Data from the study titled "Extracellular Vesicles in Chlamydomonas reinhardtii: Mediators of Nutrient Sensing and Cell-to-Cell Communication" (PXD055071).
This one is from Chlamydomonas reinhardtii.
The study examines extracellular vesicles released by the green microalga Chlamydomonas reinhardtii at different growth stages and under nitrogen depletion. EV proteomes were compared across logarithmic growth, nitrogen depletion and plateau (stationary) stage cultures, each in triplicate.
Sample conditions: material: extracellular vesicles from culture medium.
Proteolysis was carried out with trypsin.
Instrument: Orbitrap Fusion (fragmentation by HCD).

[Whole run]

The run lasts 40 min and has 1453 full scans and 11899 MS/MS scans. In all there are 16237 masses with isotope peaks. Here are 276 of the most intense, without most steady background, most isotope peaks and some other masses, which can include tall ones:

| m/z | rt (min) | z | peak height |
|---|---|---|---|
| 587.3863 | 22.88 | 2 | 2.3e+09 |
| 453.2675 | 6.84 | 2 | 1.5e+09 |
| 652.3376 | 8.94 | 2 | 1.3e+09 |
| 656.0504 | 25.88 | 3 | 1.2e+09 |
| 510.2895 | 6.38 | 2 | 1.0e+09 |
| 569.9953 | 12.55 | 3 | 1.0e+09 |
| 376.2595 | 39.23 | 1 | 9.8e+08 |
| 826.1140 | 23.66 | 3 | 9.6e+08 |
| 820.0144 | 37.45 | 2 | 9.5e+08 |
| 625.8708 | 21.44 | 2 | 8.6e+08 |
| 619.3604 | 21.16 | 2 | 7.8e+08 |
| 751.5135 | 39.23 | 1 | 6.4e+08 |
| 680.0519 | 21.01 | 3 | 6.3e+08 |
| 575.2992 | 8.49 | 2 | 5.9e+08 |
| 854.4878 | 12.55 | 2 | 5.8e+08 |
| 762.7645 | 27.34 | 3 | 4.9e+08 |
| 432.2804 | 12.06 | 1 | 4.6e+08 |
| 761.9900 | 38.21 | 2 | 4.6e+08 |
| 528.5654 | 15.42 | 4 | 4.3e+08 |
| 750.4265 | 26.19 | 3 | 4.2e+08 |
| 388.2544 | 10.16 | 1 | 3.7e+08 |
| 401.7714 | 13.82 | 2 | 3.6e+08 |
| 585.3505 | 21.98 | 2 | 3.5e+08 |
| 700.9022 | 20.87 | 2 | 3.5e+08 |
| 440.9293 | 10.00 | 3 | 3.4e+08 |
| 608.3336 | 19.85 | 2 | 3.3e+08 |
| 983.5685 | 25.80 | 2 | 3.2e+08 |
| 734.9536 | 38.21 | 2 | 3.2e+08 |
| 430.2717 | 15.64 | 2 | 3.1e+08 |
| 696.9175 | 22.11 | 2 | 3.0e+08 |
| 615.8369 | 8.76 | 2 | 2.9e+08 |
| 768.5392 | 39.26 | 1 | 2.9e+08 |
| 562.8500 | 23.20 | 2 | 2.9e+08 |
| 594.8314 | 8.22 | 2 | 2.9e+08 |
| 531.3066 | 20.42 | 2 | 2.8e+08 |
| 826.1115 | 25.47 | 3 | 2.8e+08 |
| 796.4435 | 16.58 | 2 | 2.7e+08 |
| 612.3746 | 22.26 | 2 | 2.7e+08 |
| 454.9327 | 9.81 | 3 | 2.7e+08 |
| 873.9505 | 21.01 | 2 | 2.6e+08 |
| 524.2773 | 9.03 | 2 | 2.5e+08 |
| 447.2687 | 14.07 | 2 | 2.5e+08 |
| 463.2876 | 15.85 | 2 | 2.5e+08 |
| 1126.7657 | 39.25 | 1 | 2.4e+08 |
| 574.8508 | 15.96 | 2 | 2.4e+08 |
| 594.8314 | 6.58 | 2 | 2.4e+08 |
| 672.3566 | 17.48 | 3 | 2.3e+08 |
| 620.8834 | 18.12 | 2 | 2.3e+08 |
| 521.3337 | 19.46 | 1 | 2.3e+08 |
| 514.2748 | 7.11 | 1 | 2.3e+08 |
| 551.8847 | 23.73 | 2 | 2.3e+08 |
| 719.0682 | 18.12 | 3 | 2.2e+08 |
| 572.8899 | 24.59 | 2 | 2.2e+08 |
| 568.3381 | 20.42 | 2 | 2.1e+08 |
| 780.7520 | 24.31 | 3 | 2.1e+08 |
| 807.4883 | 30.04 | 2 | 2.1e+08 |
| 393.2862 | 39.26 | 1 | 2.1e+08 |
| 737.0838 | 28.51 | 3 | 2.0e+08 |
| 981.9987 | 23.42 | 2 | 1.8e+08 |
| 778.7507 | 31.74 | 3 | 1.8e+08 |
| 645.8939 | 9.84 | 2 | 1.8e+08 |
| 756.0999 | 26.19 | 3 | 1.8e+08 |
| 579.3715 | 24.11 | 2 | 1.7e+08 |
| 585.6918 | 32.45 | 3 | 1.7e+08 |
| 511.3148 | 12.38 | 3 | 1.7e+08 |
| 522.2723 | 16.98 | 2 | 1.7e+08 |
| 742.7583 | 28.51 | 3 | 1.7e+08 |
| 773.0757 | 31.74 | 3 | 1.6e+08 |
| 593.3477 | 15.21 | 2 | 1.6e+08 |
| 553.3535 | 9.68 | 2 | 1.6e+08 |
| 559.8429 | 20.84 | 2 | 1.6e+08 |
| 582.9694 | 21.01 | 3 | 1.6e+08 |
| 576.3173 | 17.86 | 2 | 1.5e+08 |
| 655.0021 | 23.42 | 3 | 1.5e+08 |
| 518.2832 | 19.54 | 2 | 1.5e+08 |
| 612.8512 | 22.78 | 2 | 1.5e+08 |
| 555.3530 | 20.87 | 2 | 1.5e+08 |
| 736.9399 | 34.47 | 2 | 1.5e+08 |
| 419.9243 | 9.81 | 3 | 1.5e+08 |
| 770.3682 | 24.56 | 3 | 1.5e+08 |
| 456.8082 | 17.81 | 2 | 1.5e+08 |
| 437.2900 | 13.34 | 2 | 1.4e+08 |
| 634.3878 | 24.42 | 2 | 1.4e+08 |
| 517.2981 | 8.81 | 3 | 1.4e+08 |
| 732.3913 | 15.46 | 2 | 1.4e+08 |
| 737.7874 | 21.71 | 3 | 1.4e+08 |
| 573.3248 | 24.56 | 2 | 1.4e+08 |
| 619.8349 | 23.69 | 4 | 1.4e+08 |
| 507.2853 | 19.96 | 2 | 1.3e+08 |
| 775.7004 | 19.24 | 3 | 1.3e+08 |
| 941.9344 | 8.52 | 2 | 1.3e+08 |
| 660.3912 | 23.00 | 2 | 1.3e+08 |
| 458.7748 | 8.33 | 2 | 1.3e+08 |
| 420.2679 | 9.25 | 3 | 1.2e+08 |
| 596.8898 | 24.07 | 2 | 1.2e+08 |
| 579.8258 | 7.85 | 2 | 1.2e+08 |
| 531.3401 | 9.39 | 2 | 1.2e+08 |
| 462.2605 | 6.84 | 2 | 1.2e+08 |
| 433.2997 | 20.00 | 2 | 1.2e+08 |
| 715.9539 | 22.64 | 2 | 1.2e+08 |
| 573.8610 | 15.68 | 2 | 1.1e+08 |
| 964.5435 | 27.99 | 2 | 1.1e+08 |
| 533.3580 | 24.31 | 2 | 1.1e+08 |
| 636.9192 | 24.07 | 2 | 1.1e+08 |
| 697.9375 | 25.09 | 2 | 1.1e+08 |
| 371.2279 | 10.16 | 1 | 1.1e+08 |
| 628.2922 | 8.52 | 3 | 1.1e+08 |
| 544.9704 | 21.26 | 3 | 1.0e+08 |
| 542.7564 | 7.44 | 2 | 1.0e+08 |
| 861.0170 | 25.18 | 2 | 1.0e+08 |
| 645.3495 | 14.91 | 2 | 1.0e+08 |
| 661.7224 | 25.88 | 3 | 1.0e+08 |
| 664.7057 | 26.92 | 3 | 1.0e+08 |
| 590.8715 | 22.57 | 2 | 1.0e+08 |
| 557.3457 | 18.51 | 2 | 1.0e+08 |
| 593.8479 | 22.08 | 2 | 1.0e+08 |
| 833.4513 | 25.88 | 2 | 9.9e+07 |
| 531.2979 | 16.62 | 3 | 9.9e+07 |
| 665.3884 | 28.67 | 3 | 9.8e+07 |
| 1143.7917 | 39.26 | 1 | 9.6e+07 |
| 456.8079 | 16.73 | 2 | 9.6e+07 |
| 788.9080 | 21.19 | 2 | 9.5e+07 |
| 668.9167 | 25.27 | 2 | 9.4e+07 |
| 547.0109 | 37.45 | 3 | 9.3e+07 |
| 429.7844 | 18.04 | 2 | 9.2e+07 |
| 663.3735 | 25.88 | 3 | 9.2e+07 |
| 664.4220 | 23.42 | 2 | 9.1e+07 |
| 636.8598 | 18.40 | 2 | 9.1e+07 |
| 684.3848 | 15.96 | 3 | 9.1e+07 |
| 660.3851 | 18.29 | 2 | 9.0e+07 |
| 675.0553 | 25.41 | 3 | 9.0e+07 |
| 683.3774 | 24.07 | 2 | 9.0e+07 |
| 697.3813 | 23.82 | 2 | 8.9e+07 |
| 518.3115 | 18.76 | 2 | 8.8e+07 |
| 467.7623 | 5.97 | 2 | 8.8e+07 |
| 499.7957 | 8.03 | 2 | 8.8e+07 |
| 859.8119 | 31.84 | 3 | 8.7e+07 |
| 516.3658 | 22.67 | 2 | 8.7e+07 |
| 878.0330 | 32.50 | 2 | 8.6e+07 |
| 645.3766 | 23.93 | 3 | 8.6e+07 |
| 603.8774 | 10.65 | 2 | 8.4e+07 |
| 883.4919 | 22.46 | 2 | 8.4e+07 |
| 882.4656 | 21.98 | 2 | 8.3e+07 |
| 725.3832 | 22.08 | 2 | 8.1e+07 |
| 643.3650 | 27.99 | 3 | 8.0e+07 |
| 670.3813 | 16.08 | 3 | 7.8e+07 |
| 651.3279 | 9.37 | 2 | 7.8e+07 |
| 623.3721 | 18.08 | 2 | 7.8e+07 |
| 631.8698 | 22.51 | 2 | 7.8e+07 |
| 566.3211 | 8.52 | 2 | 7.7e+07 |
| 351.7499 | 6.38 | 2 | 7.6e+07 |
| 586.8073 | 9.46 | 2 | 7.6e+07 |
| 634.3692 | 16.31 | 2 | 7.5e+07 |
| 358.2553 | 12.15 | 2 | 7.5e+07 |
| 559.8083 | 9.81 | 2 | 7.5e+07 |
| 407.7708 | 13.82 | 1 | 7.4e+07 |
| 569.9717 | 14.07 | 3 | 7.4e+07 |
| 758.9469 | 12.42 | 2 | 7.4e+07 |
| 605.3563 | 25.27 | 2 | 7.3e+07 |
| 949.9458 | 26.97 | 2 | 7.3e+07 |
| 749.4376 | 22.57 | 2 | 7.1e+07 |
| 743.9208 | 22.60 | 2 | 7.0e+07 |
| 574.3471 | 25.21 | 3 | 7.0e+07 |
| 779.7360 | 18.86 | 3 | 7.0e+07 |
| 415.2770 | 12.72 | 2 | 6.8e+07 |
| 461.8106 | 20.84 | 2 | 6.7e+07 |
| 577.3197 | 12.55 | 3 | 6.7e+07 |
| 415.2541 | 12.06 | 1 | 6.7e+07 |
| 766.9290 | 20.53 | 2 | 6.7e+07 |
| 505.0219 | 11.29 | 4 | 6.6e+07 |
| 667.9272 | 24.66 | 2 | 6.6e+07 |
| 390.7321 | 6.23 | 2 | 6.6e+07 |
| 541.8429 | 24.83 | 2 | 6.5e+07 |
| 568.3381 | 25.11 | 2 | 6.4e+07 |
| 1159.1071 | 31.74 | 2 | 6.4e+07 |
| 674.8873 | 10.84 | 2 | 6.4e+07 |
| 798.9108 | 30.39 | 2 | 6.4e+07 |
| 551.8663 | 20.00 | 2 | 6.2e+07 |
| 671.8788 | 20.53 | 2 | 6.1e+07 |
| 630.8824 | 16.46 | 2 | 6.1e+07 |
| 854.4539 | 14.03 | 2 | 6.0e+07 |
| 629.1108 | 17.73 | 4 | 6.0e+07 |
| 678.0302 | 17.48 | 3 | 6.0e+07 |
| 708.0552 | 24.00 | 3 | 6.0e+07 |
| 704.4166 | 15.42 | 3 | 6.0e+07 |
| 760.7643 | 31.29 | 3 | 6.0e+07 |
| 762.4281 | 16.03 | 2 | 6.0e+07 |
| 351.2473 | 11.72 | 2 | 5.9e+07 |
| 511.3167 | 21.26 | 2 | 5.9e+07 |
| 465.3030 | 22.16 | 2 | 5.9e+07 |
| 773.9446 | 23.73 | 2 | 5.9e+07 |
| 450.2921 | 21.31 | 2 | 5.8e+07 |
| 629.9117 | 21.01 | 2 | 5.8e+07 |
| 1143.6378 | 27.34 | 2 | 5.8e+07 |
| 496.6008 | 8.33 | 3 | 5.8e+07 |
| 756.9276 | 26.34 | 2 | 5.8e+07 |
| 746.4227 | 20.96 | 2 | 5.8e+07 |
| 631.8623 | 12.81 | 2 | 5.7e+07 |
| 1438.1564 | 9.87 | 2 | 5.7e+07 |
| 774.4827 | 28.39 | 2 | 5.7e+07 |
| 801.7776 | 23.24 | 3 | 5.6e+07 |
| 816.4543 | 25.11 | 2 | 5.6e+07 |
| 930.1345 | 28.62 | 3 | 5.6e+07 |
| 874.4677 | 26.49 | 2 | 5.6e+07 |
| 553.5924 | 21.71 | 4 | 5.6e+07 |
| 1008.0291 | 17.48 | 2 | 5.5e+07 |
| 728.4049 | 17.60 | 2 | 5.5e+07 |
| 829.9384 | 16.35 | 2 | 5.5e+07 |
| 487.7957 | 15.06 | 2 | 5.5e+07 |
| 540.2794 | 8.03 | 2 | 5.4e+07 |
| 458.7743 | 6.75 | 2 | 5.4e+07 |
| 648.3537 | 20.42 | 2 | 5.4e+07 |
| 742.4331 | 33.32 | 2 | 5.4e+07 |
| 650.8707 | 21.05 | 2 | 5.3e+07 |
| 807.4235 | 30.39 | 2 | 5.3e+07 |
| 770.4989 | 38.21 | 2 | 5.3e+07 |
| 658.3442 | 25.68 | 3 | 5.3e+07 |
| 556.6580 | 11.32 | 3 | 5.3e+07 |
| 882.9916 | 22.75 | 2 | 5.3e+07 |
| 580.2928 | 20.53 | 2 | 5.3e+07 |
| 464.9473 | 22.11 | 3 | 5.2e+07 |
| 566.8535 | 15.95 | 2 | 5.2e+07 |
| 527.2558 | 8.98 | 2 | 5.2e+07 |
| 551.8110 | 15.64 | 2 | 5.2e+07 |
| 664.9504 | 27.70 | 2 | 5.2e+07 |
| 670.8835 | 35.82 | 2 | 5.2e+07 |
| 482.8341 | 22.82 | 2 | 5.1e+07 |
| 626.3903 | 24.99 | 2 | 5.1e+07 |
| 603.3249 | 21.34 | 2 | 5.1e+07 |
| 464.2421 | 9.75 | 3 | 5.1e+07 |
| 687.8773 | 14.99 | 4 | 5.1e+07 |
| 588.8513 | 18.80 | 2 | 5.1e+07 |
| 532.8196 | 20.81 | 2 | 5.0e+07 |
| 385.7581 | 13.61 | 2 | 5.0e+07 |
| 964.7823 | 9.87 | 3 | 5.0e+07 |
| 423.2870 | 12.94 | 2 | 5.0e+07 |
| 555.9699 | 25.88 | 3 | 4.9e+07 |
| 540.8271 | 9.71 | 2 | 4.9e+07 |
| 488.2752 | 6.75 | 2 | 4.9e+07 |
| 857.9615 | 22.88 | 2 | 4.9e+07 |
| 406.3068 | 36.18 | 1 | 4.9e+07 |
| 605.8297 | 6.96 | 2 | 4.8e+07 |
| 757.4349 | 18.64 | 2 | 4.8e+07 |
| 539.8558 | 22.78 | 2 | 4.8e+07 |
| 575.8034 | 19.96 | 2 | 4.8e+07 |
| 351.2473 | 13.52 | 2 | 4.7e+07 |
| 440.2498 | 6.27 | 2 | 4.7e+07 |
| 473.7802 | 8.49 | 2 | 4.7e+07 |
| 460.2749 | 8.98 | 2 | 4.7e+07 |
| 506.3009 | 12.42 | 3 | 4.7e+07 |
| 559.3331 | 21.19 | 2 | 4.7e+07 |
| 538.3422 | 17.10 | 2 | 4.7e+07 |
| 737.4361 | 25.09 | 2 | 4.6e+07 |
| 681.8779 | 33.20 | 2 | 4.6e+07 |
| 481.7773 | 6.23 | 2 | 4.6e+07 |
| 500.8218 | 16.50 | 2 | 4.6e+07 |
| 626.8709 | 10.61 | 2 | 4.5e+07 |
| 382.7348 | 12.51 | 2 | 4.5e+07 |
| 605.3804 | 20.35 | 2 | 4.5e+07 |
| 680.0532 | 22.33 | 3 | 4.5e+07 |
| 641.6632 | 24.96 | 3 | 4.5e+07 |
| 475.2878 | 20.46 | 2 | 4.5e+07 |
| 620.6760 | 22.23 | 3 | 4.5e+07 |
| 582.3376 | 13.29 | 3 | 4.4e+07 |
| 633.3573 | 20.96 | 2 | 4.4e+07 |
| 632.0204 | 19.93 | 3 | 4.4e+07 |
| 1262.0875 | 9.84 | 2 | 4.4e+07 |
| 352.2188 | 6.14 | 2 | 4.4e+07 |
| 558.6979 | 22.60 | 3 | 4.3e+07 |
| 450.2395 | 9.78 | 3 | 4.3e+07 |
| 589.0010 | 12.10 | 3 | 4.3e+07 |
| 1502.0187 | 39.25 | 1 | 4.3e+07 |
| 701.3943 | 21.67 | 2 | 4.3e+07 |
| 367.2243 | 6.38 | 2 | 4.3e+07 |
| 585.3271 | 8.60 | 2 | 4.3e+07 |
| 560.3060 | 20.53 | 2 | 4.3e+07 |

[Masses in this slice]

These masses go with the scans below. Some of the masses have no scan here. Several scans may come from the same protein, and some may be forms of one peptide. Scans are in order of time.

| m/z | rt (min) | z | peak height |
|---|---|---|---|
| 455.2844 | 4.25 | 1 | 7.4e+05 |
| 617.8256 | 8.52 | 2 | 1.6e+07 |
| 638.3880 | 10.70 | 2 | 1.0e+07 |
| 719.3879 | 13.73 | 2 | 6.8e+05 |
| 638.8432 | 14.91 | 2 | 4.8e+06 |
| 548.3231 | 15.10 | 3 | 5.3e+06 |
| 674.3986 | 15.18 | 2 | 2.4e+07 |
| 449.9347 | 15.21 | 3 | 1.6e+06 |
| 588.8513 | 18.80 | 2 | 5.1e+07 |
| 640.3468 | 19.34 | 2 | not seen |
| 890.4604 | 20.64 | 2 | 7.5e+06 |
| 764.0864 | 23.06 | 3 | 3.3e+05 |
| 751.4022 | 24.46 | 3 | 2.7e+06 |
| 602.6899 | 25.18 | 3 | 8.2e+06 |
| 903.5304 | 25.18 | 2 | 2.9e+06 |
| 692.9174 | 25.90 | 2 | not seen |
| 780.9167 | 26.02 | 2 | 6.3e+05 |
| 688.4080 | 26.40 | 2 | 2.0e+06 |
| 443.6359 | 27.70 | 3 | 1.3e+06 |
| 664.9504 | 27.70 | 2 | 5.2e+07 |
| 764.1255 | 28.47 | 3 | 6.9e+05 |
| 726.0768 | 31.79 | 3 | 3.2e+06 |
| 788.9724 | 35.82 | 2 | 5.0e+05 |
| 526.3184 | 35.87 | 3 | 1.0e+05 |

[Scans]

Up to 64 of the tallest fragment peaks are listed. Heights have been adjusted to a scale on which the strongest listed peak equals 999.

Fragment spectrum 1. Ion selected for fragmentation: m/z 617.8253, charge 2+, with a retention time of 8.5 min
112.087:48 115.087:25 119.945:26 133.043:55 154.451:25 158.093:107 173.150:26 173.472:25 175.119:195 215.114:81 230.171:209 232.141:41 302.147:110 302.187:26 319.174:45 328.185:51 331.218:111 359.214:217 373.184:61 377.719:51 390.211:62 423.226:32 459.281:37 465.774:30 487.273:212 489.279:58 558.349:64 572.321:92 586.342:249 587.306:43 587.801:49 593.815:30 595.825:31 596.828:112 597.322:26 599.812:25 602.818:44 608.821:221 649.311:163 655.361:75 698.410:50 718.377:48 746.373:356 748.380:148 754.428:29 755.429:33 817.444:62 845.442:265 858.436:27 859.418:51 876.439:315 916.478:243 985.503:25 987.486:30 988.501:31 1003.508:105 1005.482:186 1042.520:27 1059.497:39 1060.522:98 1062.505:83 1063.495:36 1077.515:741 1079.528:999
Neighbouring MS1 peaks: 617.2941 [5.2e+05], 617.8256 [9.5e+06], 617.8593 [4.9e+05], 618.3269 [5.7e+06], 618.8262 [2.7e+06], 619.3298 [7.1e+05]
Proposed sequence: (+229.16)-EQVC(+57.02)VASGR
Match confidence: very strong
Protein: Intraflagellar transport protein 121 (CHLRE_11g475000v5, A8JFR3)
Peak identities:
immonium R-NH3	112.087
immonium C(cam)	133.043
y1-NH3	158.093
y1	175.119
y2-NH3	215.114
cleaved tag	230.171
y2	232.141
y3-NH3	302.147
y3	319.174
a1	331.218
b1	359.214
y4-NH3	373.184
y4	390.211
a2	459.281
b2	487.273
y5	489.279
a3	558.349
b3	586.342
prec-H2O++	608.821
y6	649.311
a4	718.377
b4	746.373
y7	748.380
a5	817.444
b5	845.442
y8-NH3	859.418
y8	876.439
b6	916.478
b7-H2O	985.503
b7	1003.508
b8-H2O	1042.520

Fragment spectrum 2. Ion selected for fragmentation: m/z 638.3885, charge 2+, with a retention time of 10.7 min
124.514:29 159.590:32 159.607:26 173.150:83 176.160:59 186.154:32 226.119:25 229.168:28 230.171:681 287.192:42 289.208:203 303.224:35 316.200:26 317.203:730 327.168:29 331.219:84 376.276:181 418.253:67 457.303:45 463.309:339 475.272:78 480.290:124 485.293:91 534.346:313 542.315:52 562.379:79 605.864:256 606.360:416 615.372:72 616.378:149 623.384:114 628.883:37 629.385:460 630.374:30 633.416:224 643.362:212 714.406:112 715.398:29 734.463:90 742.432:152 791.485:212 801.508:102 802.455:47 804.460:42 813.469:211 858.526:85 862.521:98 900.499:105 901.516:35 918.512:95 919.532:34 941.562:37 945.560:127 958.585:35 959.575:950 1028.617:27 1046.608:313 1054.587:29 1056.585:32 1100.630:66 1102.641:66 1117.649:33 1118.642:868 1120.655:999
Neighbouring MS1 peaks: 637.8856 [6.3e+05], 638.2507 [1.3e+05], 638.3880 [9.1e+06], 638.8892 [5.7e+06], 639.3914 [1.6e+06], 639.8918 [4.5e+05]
Proposed sequence: (+229.16)-TSGPAAVSK(+229.16)
Match confidence: very strong
Protein: Cytoplasmic dynein 2 heavy chain 1 (DHC1B, Q9SMH5)
Peak identities:
int GPA	226.119
cleaved tag	230.171
a1	303.224
b1	331.219
y1	376.276
b2	418.253
y2	463.309
b3	475.272
y3	562.379
a5	615.372
prec-H2O++	629.385
y4	633.416
b5	643.362
b6	714.406
y6	801.508
b7	813.469
y7	858.526
b8	900.499
y8	945.560

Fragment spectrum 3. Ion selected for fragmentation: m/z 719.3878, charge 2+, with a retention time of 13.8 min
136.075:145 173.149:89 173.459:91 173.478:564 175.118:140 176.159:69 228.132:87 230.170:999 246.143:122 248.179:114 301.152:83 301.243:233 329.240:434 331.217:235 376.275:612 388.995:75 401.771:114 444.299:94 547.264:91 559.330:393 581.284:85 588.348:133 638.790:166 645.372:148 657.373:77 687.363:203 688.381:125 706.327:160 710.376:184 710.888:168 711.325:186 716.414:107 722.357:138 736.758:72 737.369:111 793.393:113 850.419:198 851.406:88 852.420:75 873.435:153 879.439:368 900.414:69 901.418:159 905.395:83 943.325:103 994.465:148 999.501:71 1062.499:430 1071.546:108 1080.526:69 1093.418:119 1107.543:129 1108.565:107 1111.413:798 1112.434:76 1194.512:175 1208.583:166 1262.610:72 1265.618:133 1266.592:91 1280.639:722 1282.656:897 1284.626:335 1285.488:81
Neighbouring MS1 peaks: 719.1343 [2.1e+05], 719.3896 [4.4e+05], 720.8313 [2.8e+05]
Proposed sequence: (+229.16)-TLDM(+31.99)AGPDK(+229.16)
Match confidence: strong
Protein: Intraflagellar transport protein 121 (CHLRE_11g475000v5, A8JFR3)
Peak identities:
cleaved tag	230.170
b1	331.217
y1	376.275
b2	444.299
b3	559.330
y3	588.348
y4	645.372
prec-H2O++	710.376
y5	716.414
b4	722.357
b5	793.393
b6	850.419
y6	879.439
y7	994.465
b8	1062.499
y8	1107.543

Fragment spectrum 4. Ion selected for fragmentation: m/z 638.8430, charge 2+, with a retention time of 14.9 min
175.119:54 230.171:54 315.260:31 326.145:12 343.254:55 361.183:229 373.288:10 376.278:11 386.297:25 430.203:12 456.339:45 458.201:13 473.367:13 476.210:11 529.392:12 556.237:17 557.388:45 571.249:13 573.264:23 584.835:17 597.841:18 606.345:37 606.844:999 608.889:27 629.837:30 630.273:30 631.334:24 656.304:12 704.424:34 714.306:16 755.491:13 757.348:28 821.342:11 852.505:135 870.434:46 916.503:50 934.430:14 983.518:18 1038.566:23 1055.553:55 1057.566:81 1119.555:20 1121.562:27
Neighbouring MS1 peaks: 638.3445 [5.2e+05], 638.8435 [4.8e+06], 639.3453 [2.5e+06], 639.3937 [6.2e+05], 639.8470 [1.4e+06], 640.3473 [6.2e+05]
Proposed sequence: (+229.16)-LLTM(+15.99)PN(+0.98)GER
Match confidence: very strong
Protein: Cytoplasmic dynein 2 heavy chain 1 (DHC1B, Q9SMH5)
Peak identities:
y1	175.119
cleaved tag	230.171
a1	315.260
b1	343.254
y3	361.183
b2	456.339
y4-H2O	458.201
y4	476.210
a3	529.392
y5-NH3	556.237
b3	557.388
y5	573.264
prec-CH4SO++	606.844
prec-H2O++	629.837
y6-CH4SO	656.304
b4	704.424
y7-CH4SO	757.348
y7	821.342
b6-CH4SO	852.505
y8-CH4SO	870.434
b6	916.503
y8	934.430
b8-CH4SO	1038.566

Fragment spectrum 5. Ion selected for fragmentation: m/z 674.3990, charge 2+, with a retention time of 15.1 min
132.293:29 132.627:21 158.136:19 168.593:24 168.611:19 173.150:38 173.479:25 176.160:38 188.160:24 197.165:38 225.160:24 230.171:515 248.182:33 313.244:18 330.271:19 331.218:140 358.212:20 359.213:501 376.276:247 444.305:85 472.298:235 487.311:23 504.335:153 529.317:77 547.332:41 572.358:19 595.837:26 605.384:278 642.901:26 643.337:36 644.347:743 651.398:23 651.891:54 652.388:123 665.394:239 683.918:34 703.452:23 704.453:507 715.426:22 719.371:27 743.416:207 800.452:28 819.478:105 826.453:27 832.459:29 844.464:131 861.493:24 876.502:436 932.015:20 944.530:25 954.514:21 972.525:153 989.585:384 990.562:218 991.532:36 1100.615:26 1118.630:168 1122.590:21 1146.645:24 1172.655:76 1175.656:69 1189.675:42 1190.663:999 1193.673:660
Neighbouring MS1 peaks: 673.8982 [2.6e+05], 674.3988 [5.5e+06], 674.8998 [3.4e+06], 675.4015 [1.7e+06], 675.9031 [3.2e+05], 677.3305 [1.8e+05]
Proposed sequence: (+229.16)-EIGDVTQK(+229.16)
Match confidence: very strong
Protein: Small ribosomal subunit protein uS7c (rps7, P48267)
Peak identities:
cleaved tag	230.171
a1	331.218
b1	359.213
y1	376.276
a2	444.305
b2	472.298
y2-NH3	487.311
y2	504.335
b3	529.317
y3	605.384
b4	644.347
prec-H2O++	665.394
y4	704.453
b5	743.416
y5	819.478
b6-H2O	826.453
b6	844.464
y6	876.502
a7	944.530
b7-H2O	954.514
b7	972.525
y7	989.585

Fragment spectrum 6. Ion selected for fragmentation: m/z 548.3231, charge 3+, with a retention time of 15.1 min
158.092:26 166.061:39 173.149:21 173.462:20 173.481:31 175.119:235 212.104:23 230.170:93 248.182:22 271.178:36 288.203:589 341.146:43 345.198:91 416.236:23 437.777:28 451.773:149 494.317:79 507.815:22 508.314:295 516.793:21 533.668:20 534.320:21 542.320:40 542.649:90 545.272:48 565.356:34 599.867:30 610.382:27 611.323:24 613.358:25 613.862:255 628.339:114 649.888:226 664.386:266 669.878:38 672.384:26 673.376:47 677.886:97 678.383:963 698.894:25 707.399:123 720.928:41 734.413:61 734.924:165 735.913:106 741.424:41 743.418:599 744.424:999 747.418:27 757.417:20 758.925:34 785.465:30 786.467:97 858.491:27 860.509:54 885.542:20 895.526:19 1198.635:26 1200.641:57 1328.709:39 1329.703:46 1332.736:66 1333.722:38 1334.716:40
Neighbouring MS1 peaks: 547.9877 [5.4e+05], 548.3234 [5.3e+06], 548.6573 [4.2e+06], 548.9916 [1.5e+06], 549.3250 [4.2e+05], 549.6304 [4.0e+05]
Proposed sequence: (+229.16)-DAEK(+229.16)LPNEIR
Match confidence: very strong
Protein: Cytoplasmic dynein 2 heavy chain 1 (DHC1B, Q9SMH5)
Peak identities:
y1-NH3	158.092
y1	175.119
int PN	212.104
cleaved tag	230.170
y2-NH3	271.178
y2	288.203
int PNE	341.146
b1	345.198
b2	416.236
b4++	451.773
b5++	508.314
prec-H2O+++	542.320
prec-NH3+++	542.649
b3	545.272
y5-NH3	611.323
b7++	613.862
y5	628.339
y9++	649.888
b8-NH3++	669.878
b8++	678.383
b9++	734.924
y6	741.424

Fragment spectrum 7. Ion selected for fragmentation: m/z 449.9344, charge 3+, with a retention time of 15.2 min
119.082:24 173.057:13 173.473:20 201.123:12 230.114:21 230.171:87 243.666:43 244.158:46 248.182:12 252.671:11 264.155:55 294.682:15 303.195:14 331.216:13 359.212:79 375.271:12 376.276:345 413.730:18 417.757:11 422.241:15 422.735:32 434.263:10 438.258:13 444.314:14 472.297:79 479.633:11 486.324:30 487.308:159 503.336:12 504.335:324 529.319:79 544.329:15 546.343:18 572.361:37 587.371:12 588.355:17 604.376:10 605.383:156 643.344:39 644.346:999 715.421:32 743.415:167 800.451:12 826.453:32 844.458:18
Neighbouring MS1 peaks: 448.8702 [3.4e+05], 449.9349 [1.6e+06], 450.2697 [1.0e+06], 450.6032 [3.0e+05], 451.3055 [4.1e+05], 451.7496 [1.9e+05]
Same neutral mass as scan 5, at another charge and at about the same time. Recurring here: that scan's b2, b3, b4, b5, b6, y1, y2 and y3.
Proposed sequence: (+229.16)-EIGDVTQK(+229.16)
Match confidence: very strong
Protein: Small ribosomal subunit protein uS7c (rps7, P48267)
Peak identities:
int GD	173.057
int VT	201.123
int TQ	230.114
cleaved tag	230.171
y2-NH3++	244.158
y2++	252.671
y3-NH3++	294.682
y3++	303.195
a1	331.216
b1	359.212
y1	376.276
b2	472.297
y2-H2O	486.324
y2-NH3	487.308
y2	504.335
b3	529.319
y3-H2O	587.371
y3-NH3	588.355
y3	605.383
b4	644.346
a5	715.421
b5	743.415
b6-H2O	826.453
b6	844.458

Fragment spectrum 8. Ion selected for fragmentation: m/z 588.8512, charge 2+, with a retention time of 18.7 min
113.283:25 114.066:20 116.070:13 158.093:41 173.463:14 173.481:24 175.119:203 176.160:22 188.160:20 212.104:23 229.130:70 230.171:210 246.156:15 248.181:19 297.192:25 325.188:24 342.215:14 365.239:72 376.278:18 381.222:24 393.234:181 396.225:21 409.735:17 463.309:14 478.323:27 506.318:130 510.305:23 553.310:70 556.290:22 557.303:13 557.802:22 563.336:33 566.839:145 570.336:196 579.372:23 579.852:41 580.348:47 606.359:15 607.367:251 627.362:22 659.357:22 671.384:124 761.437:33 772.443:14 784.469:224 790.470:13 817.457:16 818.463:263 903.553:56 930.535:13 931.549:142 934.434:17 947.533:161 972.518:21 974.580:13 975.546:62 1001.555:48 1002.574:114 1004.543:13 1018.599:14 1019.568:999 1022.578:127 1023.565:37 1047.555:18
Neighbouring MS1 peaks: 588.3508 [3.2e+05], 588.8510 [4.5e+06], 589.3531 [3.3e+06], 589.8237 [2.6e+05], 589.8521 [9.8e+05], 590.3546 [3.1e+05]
Proposed sequence: (+229.16)-YLTPGGLAR
Match confidence: very strong
Protein: Uncharacterized protein (CHLRE_12g488450v5, A8ILD5)
Peak identities:
y1-NH3	158.093
y1	175.119
int PGG	212.104
y2-NH3	229.130
cleaved tag	230.171
y2	246.156
int PGGL	325.188
y3-NH3	342.215
a1	365.239
b1	393.234
int PGGLA	396.225
a2	478.323
b2	506.318
y6-NH3	553.310
y6	570.336
a3	579.372
prec-H2O++	579.852
prec-H2O++ isotope	580.348
b3	607.367
y7	671.384
b5	761.437
y8	784.469
a6	790.470
b6	818.463
a7	903.553
b7	931.549
b8	1002.574

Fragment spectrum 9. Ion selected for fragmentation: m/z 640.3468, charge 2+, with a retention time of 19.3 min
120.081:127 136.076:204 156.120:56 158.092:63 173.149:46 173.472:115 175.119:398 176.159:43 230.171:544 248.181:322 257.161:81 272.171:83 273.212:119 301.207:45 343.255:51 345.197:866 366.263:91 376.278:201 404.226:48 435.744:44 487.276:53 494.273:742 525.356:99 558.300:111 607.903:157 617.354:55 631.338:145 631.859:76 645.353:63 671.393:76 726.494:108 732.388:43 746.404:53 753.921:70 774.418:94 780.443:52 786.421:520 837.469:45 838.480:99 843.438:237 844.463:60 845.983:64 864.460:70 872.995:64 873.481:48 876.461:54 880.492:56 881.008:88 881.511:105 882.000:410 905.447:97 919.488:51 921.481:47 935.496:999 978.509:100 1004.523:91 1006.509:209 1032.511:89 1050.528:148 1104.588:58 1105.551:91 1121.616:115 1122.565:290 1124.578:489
Proposed sequence: (+229.16)-N(+0.98)AAALDGYVR
Match confidence: very strong
Protein: Cytoplasmic dynein 2 heavy chain 1 (DHC1B, Q9SMH5)
Peak identities:
immonium Y	136.076
y1-NH3	158.092
y1	175.119
cleaved tag	230.171
y2-NH3	257.161
b1	345.197
b3	487.276
y4	494.273
prec-H2O++	631.338
b5	671.393
b6	786.421
b7	843.438
y8	864.460
y9	935.496
a8	978.509
b8	1006.509

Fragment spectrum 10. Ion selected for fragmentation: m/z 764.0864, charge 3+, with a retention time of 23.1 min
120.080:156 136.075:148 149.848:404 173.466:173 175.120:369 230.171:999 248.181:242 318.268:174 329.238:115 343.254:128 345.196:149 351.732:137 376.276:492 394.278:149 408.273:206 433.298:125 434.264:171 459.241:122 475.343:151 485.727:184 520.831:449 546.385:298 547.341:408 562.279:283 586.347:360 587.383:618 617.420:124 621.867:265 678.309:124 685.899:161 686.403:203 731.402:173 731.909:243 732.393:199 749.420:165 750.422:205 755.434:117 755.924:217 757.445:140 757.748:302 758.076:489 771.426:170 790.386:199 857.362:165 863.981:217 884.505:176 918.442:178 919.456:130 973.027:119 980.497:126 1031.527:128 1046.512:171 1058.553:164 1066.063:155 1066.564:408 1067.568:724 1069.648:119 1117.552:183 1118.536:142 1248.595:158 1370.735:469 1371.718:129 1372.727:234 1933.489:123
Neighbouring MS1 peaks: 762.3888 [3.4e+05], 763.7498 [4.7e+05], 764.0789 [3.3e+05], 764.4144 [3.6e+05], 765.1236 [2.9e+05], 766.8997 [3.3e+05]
Proposed sequence: (+229.16)-DK(+229.16)LPQMAQQLDVC(+57.02)QR via the M+2 peak
Match confidence: very strong
Protein: Cytoplasmic dynein 2 heavy chain 1 (DHC1B, Q9SMH5)
Peak identities:
y1	175.120
cleaved tag	230.171
b1	345.196
b2++	351.732
b3++	408.273
b5++	520.831
y4	562.279
b6++	586.347
b7++	621.867
b8++	685.899
b8++ isotope	686.403
prec-NH3+++	757.748
prec-NH3+++ isotope	758.076
y6	790.386
b11++	863.981
y7	918.442
y8	1046.512
y9	1117.552
y10	1248.595

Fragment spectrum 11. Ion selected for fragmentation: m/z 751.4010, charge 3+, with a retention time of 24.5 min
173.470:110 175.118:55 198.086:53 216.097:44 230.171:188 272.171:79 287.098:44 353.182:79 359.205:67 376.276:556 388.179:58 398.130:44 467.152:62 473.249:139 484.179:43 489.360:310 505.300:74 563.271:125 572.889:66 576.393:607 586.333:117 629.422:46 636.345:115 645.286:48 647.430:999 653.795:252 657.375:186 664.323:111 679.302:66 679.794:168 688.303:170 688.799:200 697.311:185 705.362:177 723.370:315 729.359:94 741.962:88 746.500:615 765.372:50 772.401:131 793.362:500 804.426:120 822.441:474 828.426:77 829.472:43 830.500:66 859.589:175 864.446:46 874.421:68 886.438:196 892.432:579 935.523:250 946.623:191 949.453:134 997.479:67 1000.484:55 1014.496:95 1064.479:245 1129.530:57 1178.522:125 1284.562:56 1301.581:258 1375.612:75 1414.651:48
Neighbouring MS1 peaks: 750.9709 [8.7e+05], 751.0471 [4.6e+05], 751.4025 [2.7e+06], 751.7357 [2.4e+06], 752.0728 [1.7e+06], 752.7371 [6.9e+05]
Proposed sequence: (+229.16)-DAM(+15.99)TEVGDNQSLVASLK(+229.16)
Match confidence: very strong
Protein: Cytoplasmic dynein 2 heavy chain 1 (DHC1B, Q9SMH5)
Peak identities:
int QS-H2O	198.086
int QS	216.097
cleaved tag	230.171
int GDN	287.098
y1	376.276
y2	489.360
b3	563.271
y3	576.393
y4-H2O	629.422
y4	647.430
b4	664.323
b5-CH4SO	729.359
y5	746.500
a5	765.372
b5	793.362
y6	859.589
b6-H2O	874.421
b6	892.432
y7	946.623
b7	949.453
b8-CH4SO	1000.484
b8	1064.479
b9	1178.522
b11-H2O	1375.612

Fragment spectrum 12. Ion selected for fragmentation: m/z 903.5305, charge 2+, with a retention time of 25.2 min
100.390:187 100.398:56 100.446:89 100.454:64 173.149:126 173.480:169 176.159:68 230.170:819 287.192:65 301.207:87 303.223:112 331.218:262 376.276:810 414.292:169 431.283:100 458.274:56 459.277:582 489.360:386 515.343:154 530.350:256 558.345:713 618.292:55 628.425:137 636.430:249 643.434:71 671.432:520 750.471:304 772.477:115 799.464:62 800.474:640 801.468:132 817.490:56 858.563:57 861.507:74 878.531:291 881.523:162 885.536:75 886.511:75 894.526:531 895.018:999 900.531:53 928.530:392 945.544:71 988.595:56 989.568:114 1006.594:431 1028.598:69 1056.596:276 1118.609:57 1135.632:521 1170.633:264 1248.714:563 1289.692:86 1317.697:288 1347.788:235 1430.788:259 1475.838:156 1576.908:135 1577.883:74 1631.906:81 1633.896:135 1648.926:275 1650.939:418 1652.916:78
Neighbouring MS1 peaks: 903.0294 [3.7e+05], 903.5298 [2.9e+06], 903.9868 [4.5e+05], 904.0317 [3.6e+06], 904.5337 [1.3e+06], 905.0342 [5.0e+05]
Proposed sequence: (+229.16)-TQVLEQQNFLK(+229.16)
Match confidence: very strong
Protein: Cytoplasmic dynein 2 heavy chain 1 (DHC1B, Q9SMH5)
Peak identities:
cleaved tag	230.170
a1	303.223
b1	331.218
y1	376.276
a2	431.283
b2	459.277
y2	489.360
a3	530.350
b3	558.345
y3	636.430
a4	643.434
b4	671.432
y4	750.471
a5	772.477
b5	800.474
y5-NH3	861.507
y5	878.531
prec-H2O++	894.526
prec-NH3++	895.018
a6	900.531
b6	928.530
y6-NH3	989.568
y6	1006.594
a7	1028.598
b7	1056.596
y7-NH3	1118.609
y7	1135.632
b8	1170.633
y8	1248.714
b9	1317.697
y9	1347.788
b10	1430.788
y10	1475.838

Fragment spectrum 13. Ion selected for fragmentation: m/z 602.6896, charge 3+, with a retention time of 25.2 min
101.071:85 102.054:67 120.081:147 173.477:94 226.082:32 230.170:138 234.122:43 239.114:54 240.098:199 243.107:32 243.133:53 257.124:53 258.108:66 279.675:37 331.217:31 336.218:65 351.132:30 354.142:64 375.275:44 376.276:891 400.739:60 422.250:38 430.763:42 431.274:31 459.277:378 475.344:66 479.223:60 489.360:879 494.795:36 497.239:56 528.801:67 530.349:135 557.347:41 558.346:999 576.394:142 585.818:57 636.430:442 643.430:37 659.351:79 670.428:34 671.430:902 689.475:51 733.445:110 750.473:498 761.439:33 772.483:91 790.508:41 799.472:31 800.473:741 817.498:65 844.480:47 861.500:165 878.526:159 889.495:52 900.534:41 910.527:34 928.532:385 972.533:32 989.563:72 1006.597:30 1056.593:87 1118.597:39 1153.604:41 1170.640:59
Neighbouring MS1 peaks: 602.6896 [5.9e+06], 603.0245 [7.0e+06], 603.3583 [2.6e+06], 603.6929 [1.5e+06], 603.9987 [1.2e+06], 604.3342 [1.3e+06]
Same neutral mass as scan 12, at another charge and at about the same time. Recurring here: scan 12's b7, b8, y1, y2, y3, y4, y5 and y6.
Proposed sequence: (+229.16)-TQVLEQQNFLK(+229.16)
Match confidence: very strong
Protein: Cytoplasmic dynein 2 heavy chain 1 (DHC1B, Q9SMH5)
Peak identities:
immonium Q	101.071
immonium E	102.054
immonium F	120.081
cleaved tag	230.170
int EQ-H2O	240.098
int QN	243.107
int LE	243.133
int QQ	257.124
int EQ	258.108
b1	331.217
y1	376.276
b2	459.277
y2	489.360
a3	530.349
b3	558.346
y3	636.430
b4	671.430
y4-NH3	733.445
y4	750.473
a5	772.483
b5	800.473
y5-NH3	861.500
y5	878.526
a6	900.534
b6-H2O	910.527
b6	928.532
y6-NH3	989.563
y6	1006.597
b7	1056.593
y7-NH3	1118.597
b8-NH3	1153.604
b8	1170.640

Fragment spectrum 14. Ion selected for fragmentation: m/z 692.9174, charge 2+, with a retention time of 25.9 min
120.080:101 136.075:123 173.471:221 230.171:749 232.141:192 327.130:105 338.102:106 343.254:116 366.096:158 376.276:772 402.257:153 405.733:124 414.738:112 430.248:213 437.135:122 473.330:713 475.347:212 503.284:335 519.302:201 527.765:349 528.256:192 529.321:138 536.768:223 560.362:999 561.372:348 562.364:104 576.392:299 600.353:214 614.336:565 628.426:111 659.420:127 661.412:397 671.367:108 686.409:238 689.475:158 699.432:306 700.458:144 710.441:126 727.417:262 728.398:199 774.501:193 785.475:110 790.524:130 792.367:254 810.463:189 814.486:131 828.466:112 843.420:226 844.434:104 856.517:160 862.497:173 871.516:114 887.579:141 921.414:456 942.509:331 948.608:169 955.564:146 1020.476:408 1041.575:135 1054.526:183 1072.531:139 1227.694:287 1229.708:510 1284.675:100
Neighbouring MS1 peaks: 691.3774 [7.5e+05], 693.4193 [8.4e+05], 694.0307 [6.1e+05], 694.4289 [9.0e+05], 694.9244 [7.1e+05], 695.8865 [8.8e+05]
Proposed sequence: (+229.16)-AEVAVYFK(+229.16)
Match confidence: very strong
Protein: Intraflagellar transport protein 121 (CHLRE_11g475000v5, A8JFR3)
Peak identities:
immonium F	120.080
immonium Y	136.075
cleaved tag	230.171
y1	376.276
a2	402.257
b2	430.248
b3	529.321
b4	600.353
y3	686.409
b5	699.432
y4	785.475
y5	856.517
b6	862.497
y6	955.564

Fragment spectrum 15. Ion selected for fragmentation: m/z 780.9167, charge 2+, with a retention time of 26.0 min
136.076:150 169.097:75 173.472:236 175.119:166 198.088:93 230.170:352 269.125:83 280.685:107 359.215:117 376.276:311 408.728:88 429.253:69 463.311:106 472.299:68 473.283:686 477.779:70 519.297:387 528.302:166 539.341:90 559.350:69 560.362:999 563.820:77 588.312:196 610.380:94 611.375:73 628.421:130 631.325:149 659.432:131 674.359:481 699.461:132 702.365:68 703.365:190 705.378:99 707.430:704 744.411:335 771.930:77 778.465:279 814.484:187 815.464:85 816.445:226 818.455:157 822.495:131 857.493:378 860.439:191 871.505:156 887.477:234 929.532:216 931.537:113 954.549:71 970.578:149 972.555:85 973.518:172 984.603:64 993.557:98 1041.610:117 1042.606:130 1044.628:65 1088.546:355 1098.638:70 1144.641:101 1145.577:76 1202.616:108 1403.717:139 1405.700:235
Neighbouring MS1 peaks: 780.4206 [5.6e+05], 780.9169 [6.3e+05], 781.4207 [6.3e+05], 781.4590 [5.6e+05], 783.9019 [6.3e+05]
Proposed sequence: (+229.16)-ELSDWIN(+0.98)GIQR
Match confidence: very strong
Protein: Cytoplasmic dynein 2 heavy chain 1 (DHC1B, Q9SMH5)
Peak identities:
y1	175.119
cleaved tag	230.170
b1	359.215
b2	472.299
y4	473.283
y5	588.312
b4	674.359
b5	860.439
y7	887.477
b6	973.518
b7	1088.546
b8	1145.577
y10	1202.616

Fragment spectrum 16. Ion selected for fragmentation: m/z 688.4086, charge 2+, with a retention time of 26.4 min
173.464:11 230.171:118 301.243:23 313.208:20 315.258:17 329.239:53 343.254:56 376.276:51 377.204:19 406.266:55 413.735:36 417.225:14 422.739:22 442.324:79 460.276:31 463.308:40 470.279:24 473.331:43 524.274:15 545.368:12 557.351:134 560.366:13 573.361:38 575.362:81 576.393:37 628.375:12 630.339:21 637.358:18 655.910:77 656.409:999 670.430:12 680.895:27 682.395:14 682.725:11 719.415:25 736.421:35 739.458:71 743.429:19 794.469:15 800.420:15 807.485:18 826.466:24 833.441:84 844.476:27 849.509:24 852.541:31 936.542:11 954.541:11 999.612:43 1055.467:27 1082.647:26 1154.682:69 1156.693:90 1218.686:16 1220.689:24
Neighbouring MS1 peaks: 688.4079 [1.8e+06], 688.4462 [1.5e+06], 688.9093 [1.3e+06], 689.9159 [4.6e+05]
Proposed sequence: (+229.16)-M(+15.99)FIYLSK(+229.16)
Match confidence: strong
Protein: Intraflagellar transport protein 121 (CHLRE_11g475000v5, A8JFR3)
Peak identities:
cleaved tag	230.171
y1	376.276
b1	377.204
b2-CH4SO	460.276
y2	463.308
b2	524.274
b3-CH4SO	573.361
y3	576.393
b3	637.358
prec-CH4SO++	656.409
b4-CH4SO	736.421
y4	739.458
b4	800.420
b5-CH4SO	849.509
y5	852.541
b6-CH4SO	936.542
y6	999.612

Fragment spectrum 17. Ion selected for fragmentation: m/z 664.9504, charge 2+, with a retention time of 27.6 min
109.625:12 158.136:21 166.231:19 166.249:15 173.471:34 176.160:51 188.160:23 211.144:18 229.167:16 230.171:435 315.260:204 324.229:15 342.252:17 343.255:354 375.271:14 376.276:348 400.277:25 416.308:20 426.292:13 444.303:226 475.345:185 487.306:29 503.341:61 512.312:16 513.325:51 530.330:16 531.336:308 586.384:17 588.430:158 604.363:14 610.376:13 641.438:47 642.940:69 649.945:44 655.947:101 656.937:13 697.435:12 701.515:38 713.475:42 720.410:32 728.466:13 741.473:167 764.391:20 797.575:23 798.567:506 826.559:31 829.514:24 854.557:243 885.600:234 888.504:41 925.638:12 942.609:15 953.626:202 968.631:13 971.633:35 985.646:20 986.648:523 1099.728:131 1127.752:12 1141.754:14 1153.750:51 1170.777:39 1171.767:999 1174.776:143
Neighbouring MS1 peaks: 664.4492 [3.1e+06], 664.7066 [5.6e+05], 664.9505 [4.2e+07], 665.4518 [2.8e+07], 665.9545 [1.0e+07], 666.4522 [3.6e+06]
Proposed sequence: (+229.16)-ITSPLLVK(+229.16)
Match confidence: very strong
Protein: Uncharacterized protein (CHLRE_12g488450v5, A8ILD5)
Peak identities:
int PL	211.144
cleaved tag	230.171
a1	315.260
int PLL	324.229
b1	343.255
y1	376.276
a2	416.308
b2-H2O	426.292
b2	444.303
y2	475.345
a3	503.341
b3-H2O	513.325
b3	531.336
y3	588.430
b4-H2O	610.376
prec-H2O++	655.947
y4	701.515
a5	713.475
b5	741.473
y5	798.567
a6	826.559
b6	854.557
y6	885.600
a7	925.638
b7	953.626
y7-H2O	968.631
y7	986.648

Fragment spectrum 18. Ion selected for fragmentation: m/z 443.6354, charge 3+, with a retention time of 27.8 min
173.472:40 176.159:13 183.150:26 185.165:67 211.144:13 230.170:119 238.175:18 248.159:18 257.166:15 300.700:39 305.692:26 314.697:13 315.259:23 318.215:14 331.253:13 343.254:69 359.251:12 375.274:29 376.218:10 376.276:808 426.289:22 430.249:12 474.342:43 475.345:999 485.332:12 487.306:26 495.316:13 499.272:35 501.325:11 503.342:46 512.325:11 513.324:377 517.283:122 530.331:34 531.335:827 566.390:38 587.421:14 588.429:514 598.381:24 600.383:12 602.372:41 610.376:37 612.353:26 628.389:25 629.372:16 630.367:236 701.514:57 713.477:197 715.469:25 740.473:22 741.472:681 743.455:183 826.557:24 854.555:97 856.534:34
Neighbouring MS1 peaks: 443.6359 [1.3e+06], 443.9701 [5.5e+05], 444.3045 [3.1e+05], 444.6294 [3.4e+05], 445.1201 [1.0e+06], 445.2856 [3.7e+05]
Same neutral mass as scan 17, in a different charge state and at about the same time. Recurring here: that scan's b1, b3, b5, b6, y1, y2, y3 and y4.
Proposed sequence: (+229.16)-ITSPLLVK(+229.16)
Match confidence: very strong
Protein: Uncharacterized protein (CHLRE_12g488450v5, A8ILD5)
Peak identities:
int PL-CO	183.150
int PL	211.144
cleaved tag	230.170
y2++	238.175
a1	315.259
b1	343.254
y1-NH3	359.251
y1	376.276
b2-H2O	426.289
y2	475.345
a3	503.342
b3-H2O	513.324
b3	531.335
y3	588.429
b4-H2O	610.376
b4	628.389
y4	701.514
a5	713.477
b5	741.472
a6	826.557
b6	854.555

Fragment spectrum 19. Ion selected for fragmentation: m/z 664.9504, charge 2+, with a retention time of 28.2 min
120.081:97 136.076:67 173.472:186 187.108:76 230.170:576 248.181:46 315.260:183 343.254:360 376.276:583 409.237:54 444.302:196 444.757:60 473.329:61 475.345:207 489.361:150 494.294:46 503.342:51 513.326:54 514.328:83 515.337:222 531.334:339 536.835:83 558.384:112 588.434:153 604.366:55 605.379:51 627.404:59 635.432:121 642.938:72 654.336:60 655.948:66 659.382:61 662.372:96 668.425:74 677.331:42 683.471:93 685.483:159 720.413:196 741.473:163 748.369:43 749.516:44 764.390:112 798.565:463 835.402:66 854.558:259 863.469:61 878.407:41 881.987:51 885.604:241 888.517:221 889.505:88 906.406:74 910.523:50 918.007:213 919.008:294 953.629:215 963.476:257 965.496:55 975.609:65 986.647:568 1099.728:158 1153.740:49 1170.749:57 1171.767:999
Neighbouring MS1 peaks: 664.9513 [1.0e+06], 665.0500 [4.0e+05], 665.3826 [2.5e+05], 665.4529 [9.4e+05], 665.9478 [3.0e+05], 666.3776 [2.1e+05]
Same precursor as scan 17. Shared peaks include that scan's b6, b7, y1, y2, y3, y5, y6 and y7.
Proposed sequence: (+229.16)-ITSPLLVK(+229.16)
Match confidence: very strong
Protein: Uncharacterized protein (CHLRE_12g488450v5, A8ILD5)
Peak identities:
cleaved tag	230.170
a1	315.260
b1	343.254
y1	376.276
b2	444.302
y2	475.345
a3	503.342
b3-H2O	513.326
b3	531.334
y3	588.434
prec-H2O++	655.948
b5	741.473
y5	798.565
b6	854.558
y6	885.604
b7	953.629
y7	986.647

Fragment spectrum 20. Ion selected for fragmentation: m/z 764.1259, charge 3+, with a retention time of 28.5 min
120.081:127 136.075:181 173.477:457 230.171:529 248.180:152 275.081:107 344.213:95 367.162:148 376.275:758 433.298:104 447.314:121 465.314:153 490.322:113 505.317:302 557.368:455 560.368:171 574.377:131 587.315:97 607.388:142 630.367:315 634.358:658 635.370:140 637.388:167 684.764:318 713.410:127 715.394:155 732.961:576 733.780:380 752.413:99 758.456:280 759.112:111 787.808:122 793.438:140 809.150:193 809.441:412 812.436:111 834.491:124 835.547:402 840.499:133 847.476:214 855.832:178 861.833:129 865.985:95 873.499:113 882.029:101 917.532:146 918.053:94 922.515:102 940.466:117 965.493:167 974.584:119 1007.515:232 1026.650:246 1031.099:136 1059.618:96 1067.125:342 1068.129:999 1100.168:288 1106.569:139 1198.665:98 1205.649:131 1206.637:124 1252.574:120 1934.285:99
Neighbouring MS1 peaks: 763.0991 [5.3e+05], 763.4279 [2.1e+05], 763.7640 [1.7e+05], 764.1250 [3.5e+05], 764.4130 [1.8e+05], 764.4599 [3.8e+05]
Proposed sequence: (+229.16)-NIASALQSEK(+229.16)ETLAK(+229.16)
Match confidence: strong
Protein: Cytoplasmic dynein 2 heavy chain 1 (DHC1B, Q9SMH5)
Peak identities:
cleaved tag	230.171
b1	344.213
y1	376.275
y2	447.314
y6++	574.377
prec-NH3+++	758.456
b12++	865.985
y12-NH3++	873.499
y12++	882.029
y13++	917.532
b13++	922.515

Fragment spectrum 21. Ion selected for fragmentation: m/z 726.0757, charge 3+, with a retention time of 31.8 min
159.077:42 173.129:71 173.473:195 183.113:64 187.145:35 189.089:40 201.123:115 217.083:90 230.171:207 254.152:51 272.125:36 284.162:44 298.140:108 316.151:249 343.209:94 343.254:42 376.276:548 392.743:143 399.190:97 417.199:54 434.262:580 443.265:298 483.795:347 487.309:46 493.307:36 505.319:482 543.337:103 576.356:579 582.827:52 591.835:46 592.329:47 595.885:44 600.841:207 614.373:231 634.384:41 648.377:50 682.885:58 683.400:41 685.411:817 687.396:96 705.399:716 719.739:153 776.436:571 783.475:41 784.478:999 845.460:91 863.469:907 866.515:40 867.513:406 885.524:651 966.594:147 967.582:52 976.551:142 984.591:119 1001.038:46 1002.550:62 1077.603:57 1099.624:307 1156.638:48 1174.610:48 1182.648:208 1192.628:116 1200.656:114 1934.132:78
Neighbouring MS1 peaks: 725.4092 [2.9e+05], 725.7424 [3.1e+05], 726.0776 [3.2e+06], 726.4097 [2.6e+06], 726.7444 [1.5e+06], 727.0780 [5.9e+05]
Proposed sequence: (+229.16)-LAEAAVTVDTLSAEAEK(+229.16)
Match confidence: very strong
Protein: Cytoplasmic dynein 2 heavy chain 1 (DHC1B, Q9SMH5)
Peak identities:
int SA	159.077
int VT-CO	173.129
int VT-H2O	183.113
int DT-CO	189.089
int VT	201.123
int DT	217.083
cleaved tag	230.171
int AEA	272.125
int TVD-H2O	298.140
int TVD	316.151
b1	343.254
y1	376.276
int TVDT	417.199
y2-H2O	487.309
y2	505.319
b3	543.337
y3	576.356
b4	614.373
b5	685.411
y4-H2O	687.396
y4	705.399
y5	776.436
b6	784.478
y6-H2O	845.460
y6	863.469
b7-H2O	867.513
b7	885.524
b8-H2O	966.594
y7	976.551
b8	984.591
y8	1077.603
b9	1099.624
y9-H2O	1174.610
b10-H2O	1182.648
y9	1192.628

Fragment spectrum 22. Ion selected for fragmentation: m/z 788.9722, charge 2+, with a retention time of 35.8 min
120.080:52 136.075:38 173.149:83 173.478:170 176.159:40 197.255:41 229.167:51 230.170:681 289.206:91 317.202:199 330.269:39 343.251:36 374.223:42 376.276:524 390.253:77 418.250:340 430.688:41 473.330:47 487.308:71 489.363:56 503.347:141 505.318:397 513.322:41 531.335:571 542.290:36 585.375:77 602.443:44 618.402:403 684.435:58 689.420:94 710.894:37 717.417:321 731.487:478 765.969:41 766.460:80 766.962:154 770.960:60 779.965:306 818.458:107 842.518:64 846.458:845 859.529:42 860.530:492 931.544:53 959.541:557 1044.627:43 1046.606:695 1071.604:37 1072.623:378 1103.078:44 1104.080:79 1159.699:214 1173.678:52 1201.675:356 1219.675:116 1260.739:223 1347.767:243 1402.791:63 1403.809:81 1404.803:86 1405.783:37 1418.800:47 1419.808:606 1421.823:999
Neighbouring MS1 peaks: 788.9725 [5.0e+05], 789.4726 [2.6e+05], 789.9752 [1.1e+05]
Proposed sequence: (+229.16)-STLWELLEK(+229.16)
Match confidence: very strong
Protein: Cytoplasmic dynein 2 heavy chain 1 (DHC1B, Q9SMH5)
Peak identities:
cleaved tag	230.170
a1	289.206
b1	317.202
y1	376.276
a2	390.253
b2	418.250
y2-H2O	487.308
y2	505.318
b3-H2O	513.322
b3	531.335
y3	618.402
a4	689.420
b4	717.417
y4	731.487
prec-H2O++	779.965
a5	818.458
y5-H2O	842.518
b5	846.458
y5	860.530
a6	931.544
b6	959.541
a7	1044.627
y6	1046.606
b7	1072.623
y7	1159.699
a8	1173.678
b8	1201.675
y8	1260.739

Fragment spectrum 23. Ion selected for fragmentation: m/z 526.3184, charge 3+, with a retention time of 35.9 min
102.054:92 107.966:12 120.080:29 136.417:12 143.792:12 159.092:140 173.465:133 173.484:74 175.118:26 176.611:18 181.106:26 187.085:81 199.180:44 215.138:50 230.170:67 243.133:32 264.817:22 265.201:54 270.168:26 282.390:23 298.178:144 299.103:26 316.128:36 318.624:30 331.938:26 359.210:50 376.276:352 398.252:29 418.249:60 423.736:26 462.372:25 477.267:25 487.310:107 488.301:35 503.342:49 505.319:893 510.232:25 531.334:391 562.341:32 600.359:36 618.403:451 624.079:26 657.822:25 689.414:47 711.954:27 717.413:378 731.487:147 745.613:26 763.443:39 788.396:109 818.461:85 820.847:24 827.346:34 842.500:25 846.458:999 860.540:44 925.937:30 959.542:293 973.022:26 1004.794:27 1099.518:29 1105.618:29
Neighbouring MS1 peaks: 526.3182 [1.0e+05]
Same neutral mass as scan 22, at another charge and at about the same time. Recurring here: that scan's b3, b4, b5, b6, y1, y2, y3 and y4.
Proposed sequence: (+229.16)-STLWELLEK(+229.16)
Match confidence: very strong
Protein: Cytoplasmic dynein 2 heavy chain 1 (DHC1B, Q9SMH5)
Peak identities:
immonium E	102.054
immonium W	159.092
int TL	215.138
cleaved tag	230.170
int EL	243.133
int WE	316.128
y1	376.276
b2	418.249
y2-H2O	487.310
a3	503.342
y2	505.319
b3	531.334
y3	618.403
b4	717.413
y4	731.487
a5	818.461
b5	846.458
b6	959.542

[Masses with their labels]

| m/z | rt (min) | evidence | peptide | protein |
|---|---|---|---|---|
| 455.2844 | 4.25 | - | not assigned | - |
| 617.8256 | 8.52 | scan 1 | (+229.16)-EQVC(+57.02)VASGR | Intraflagellar transport protein 121 (A8JFR3) |
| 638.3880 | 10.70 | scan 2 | (+229.16)-TSGPAAVSK(+229.16) | DHC1B |
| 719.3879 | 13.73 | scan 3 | (+229.16)-TLDM(+31.99)AGPDK(+229.16) | Intraflagellar transport protein 121 (A8JFR3) |
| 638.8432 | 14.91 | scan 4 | (+229.16)-LLTM(+15.99)PN(+0.98)GER | DHC1B |
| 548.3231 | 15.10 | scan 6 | (+229.16)-DAEK(+229.16)LPNEIR | DHC1B |
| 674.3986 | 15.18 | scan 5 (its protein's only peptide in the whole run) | (+229.16)-EIGDVTQK(+229.16) | rps7 (rests on one peptide) |
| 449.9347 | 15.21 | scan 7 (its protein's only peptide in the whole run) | (+229.16)-EIGDVTQK(+229.16) | rps7 (rests on one peptide) |
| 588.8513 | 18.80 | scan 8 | (+229.16)-YLTPGGLAR | Uncharacterized protein (A8ILD5) |
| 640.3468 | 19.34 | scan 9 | (+229.16)-N(+0.98)AAALDGYVR | DHC1B |
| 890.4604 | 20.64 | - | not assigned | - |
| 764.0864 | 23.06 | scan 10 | (+229.16)-DK(+229.16)LPQMAQQLDVC(+57.02)QR via the M+2 peak | DHC1B |
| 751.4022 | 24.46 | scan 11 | (+229.16)-DAM(+15.99)TEVGDNQSLVASLK(+229.16) | DHC1B |
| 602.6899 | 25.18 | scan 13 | (+229.16)-TQVLEQQNFLK(+229.16) | DHC1B |
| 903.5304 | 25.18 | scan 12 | (+229.16)-TQVLEQQNFLK(+229.16) | DHC1B |
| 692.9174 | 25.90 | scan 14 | (+229.16)-AEVAVYFK(+229.16) | Intraflagellar transport protein 121 (A8JFR3) |
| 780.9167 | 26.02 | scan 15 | (+229.16)-ELSDWIN(+0.98)GIQR | DHC1B |
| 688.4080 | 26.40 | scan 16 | (+229.16)-M(+15.99)FIYLSK(+229.16) | Intraflagellar transport protein 121 (A8JFR3) |
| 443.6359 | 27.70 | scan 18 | (+229.16)-ITSPLLVK(+229.16) | Uncharacterized protein (A8ILD5) |
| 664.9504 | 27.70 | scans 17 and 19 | (+229.16)-ITSPLLVK(+229.16) | Uncharacterized protein (A8ILD5) |
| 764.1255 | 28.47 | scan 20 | (+229.16)-NIASALQSEK(+229.16)ETLAK(+229.16) | DHC1B |
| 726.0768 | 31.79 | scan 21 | (+229.16)-LAEAAVTVDTLSAEAEK(+229.16) | DHC1B |
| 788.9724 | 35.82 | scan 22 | (+229.16)-STLWELLEK(+229.16) | DHC1B |
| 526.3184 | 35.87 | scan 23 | (+229.16)-STLWELLEK(+229.16) | DHC1B |

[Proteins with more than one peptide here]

- Scans 1, 3, 14 and 16: 4 peptides of Intraflagellar transport protein 121 (CHLRE_11g475000v5, A8JFR3). These scans cover residues 1-7, 736-743, 974-982 and 1155-1163 of its 1224 residues.
- Scans 2, 4, 6, 9, 10, 11, 12, 13, 15, 20, 21, 22 and 23: 11 peptides of Cytoplasmic dynein 2 heavy chain 1 (DHC1B, Q9SMH5). These scans cover residues 482-496, 720-729, 950-959, 1277-1285, 1360-1376, 1462-1476, 2041-2049, 2130-2138, 2537-2547, 2904-2914 and 2920-2936 of its 4334 residues.
- Scans 8, 17, 18 and 19: 2 peptides of Uncharacterized protein (CHLRE_12g488450v5, A8ILD5). These scans cover residues 61-69 and 181-188 of its 474 residues.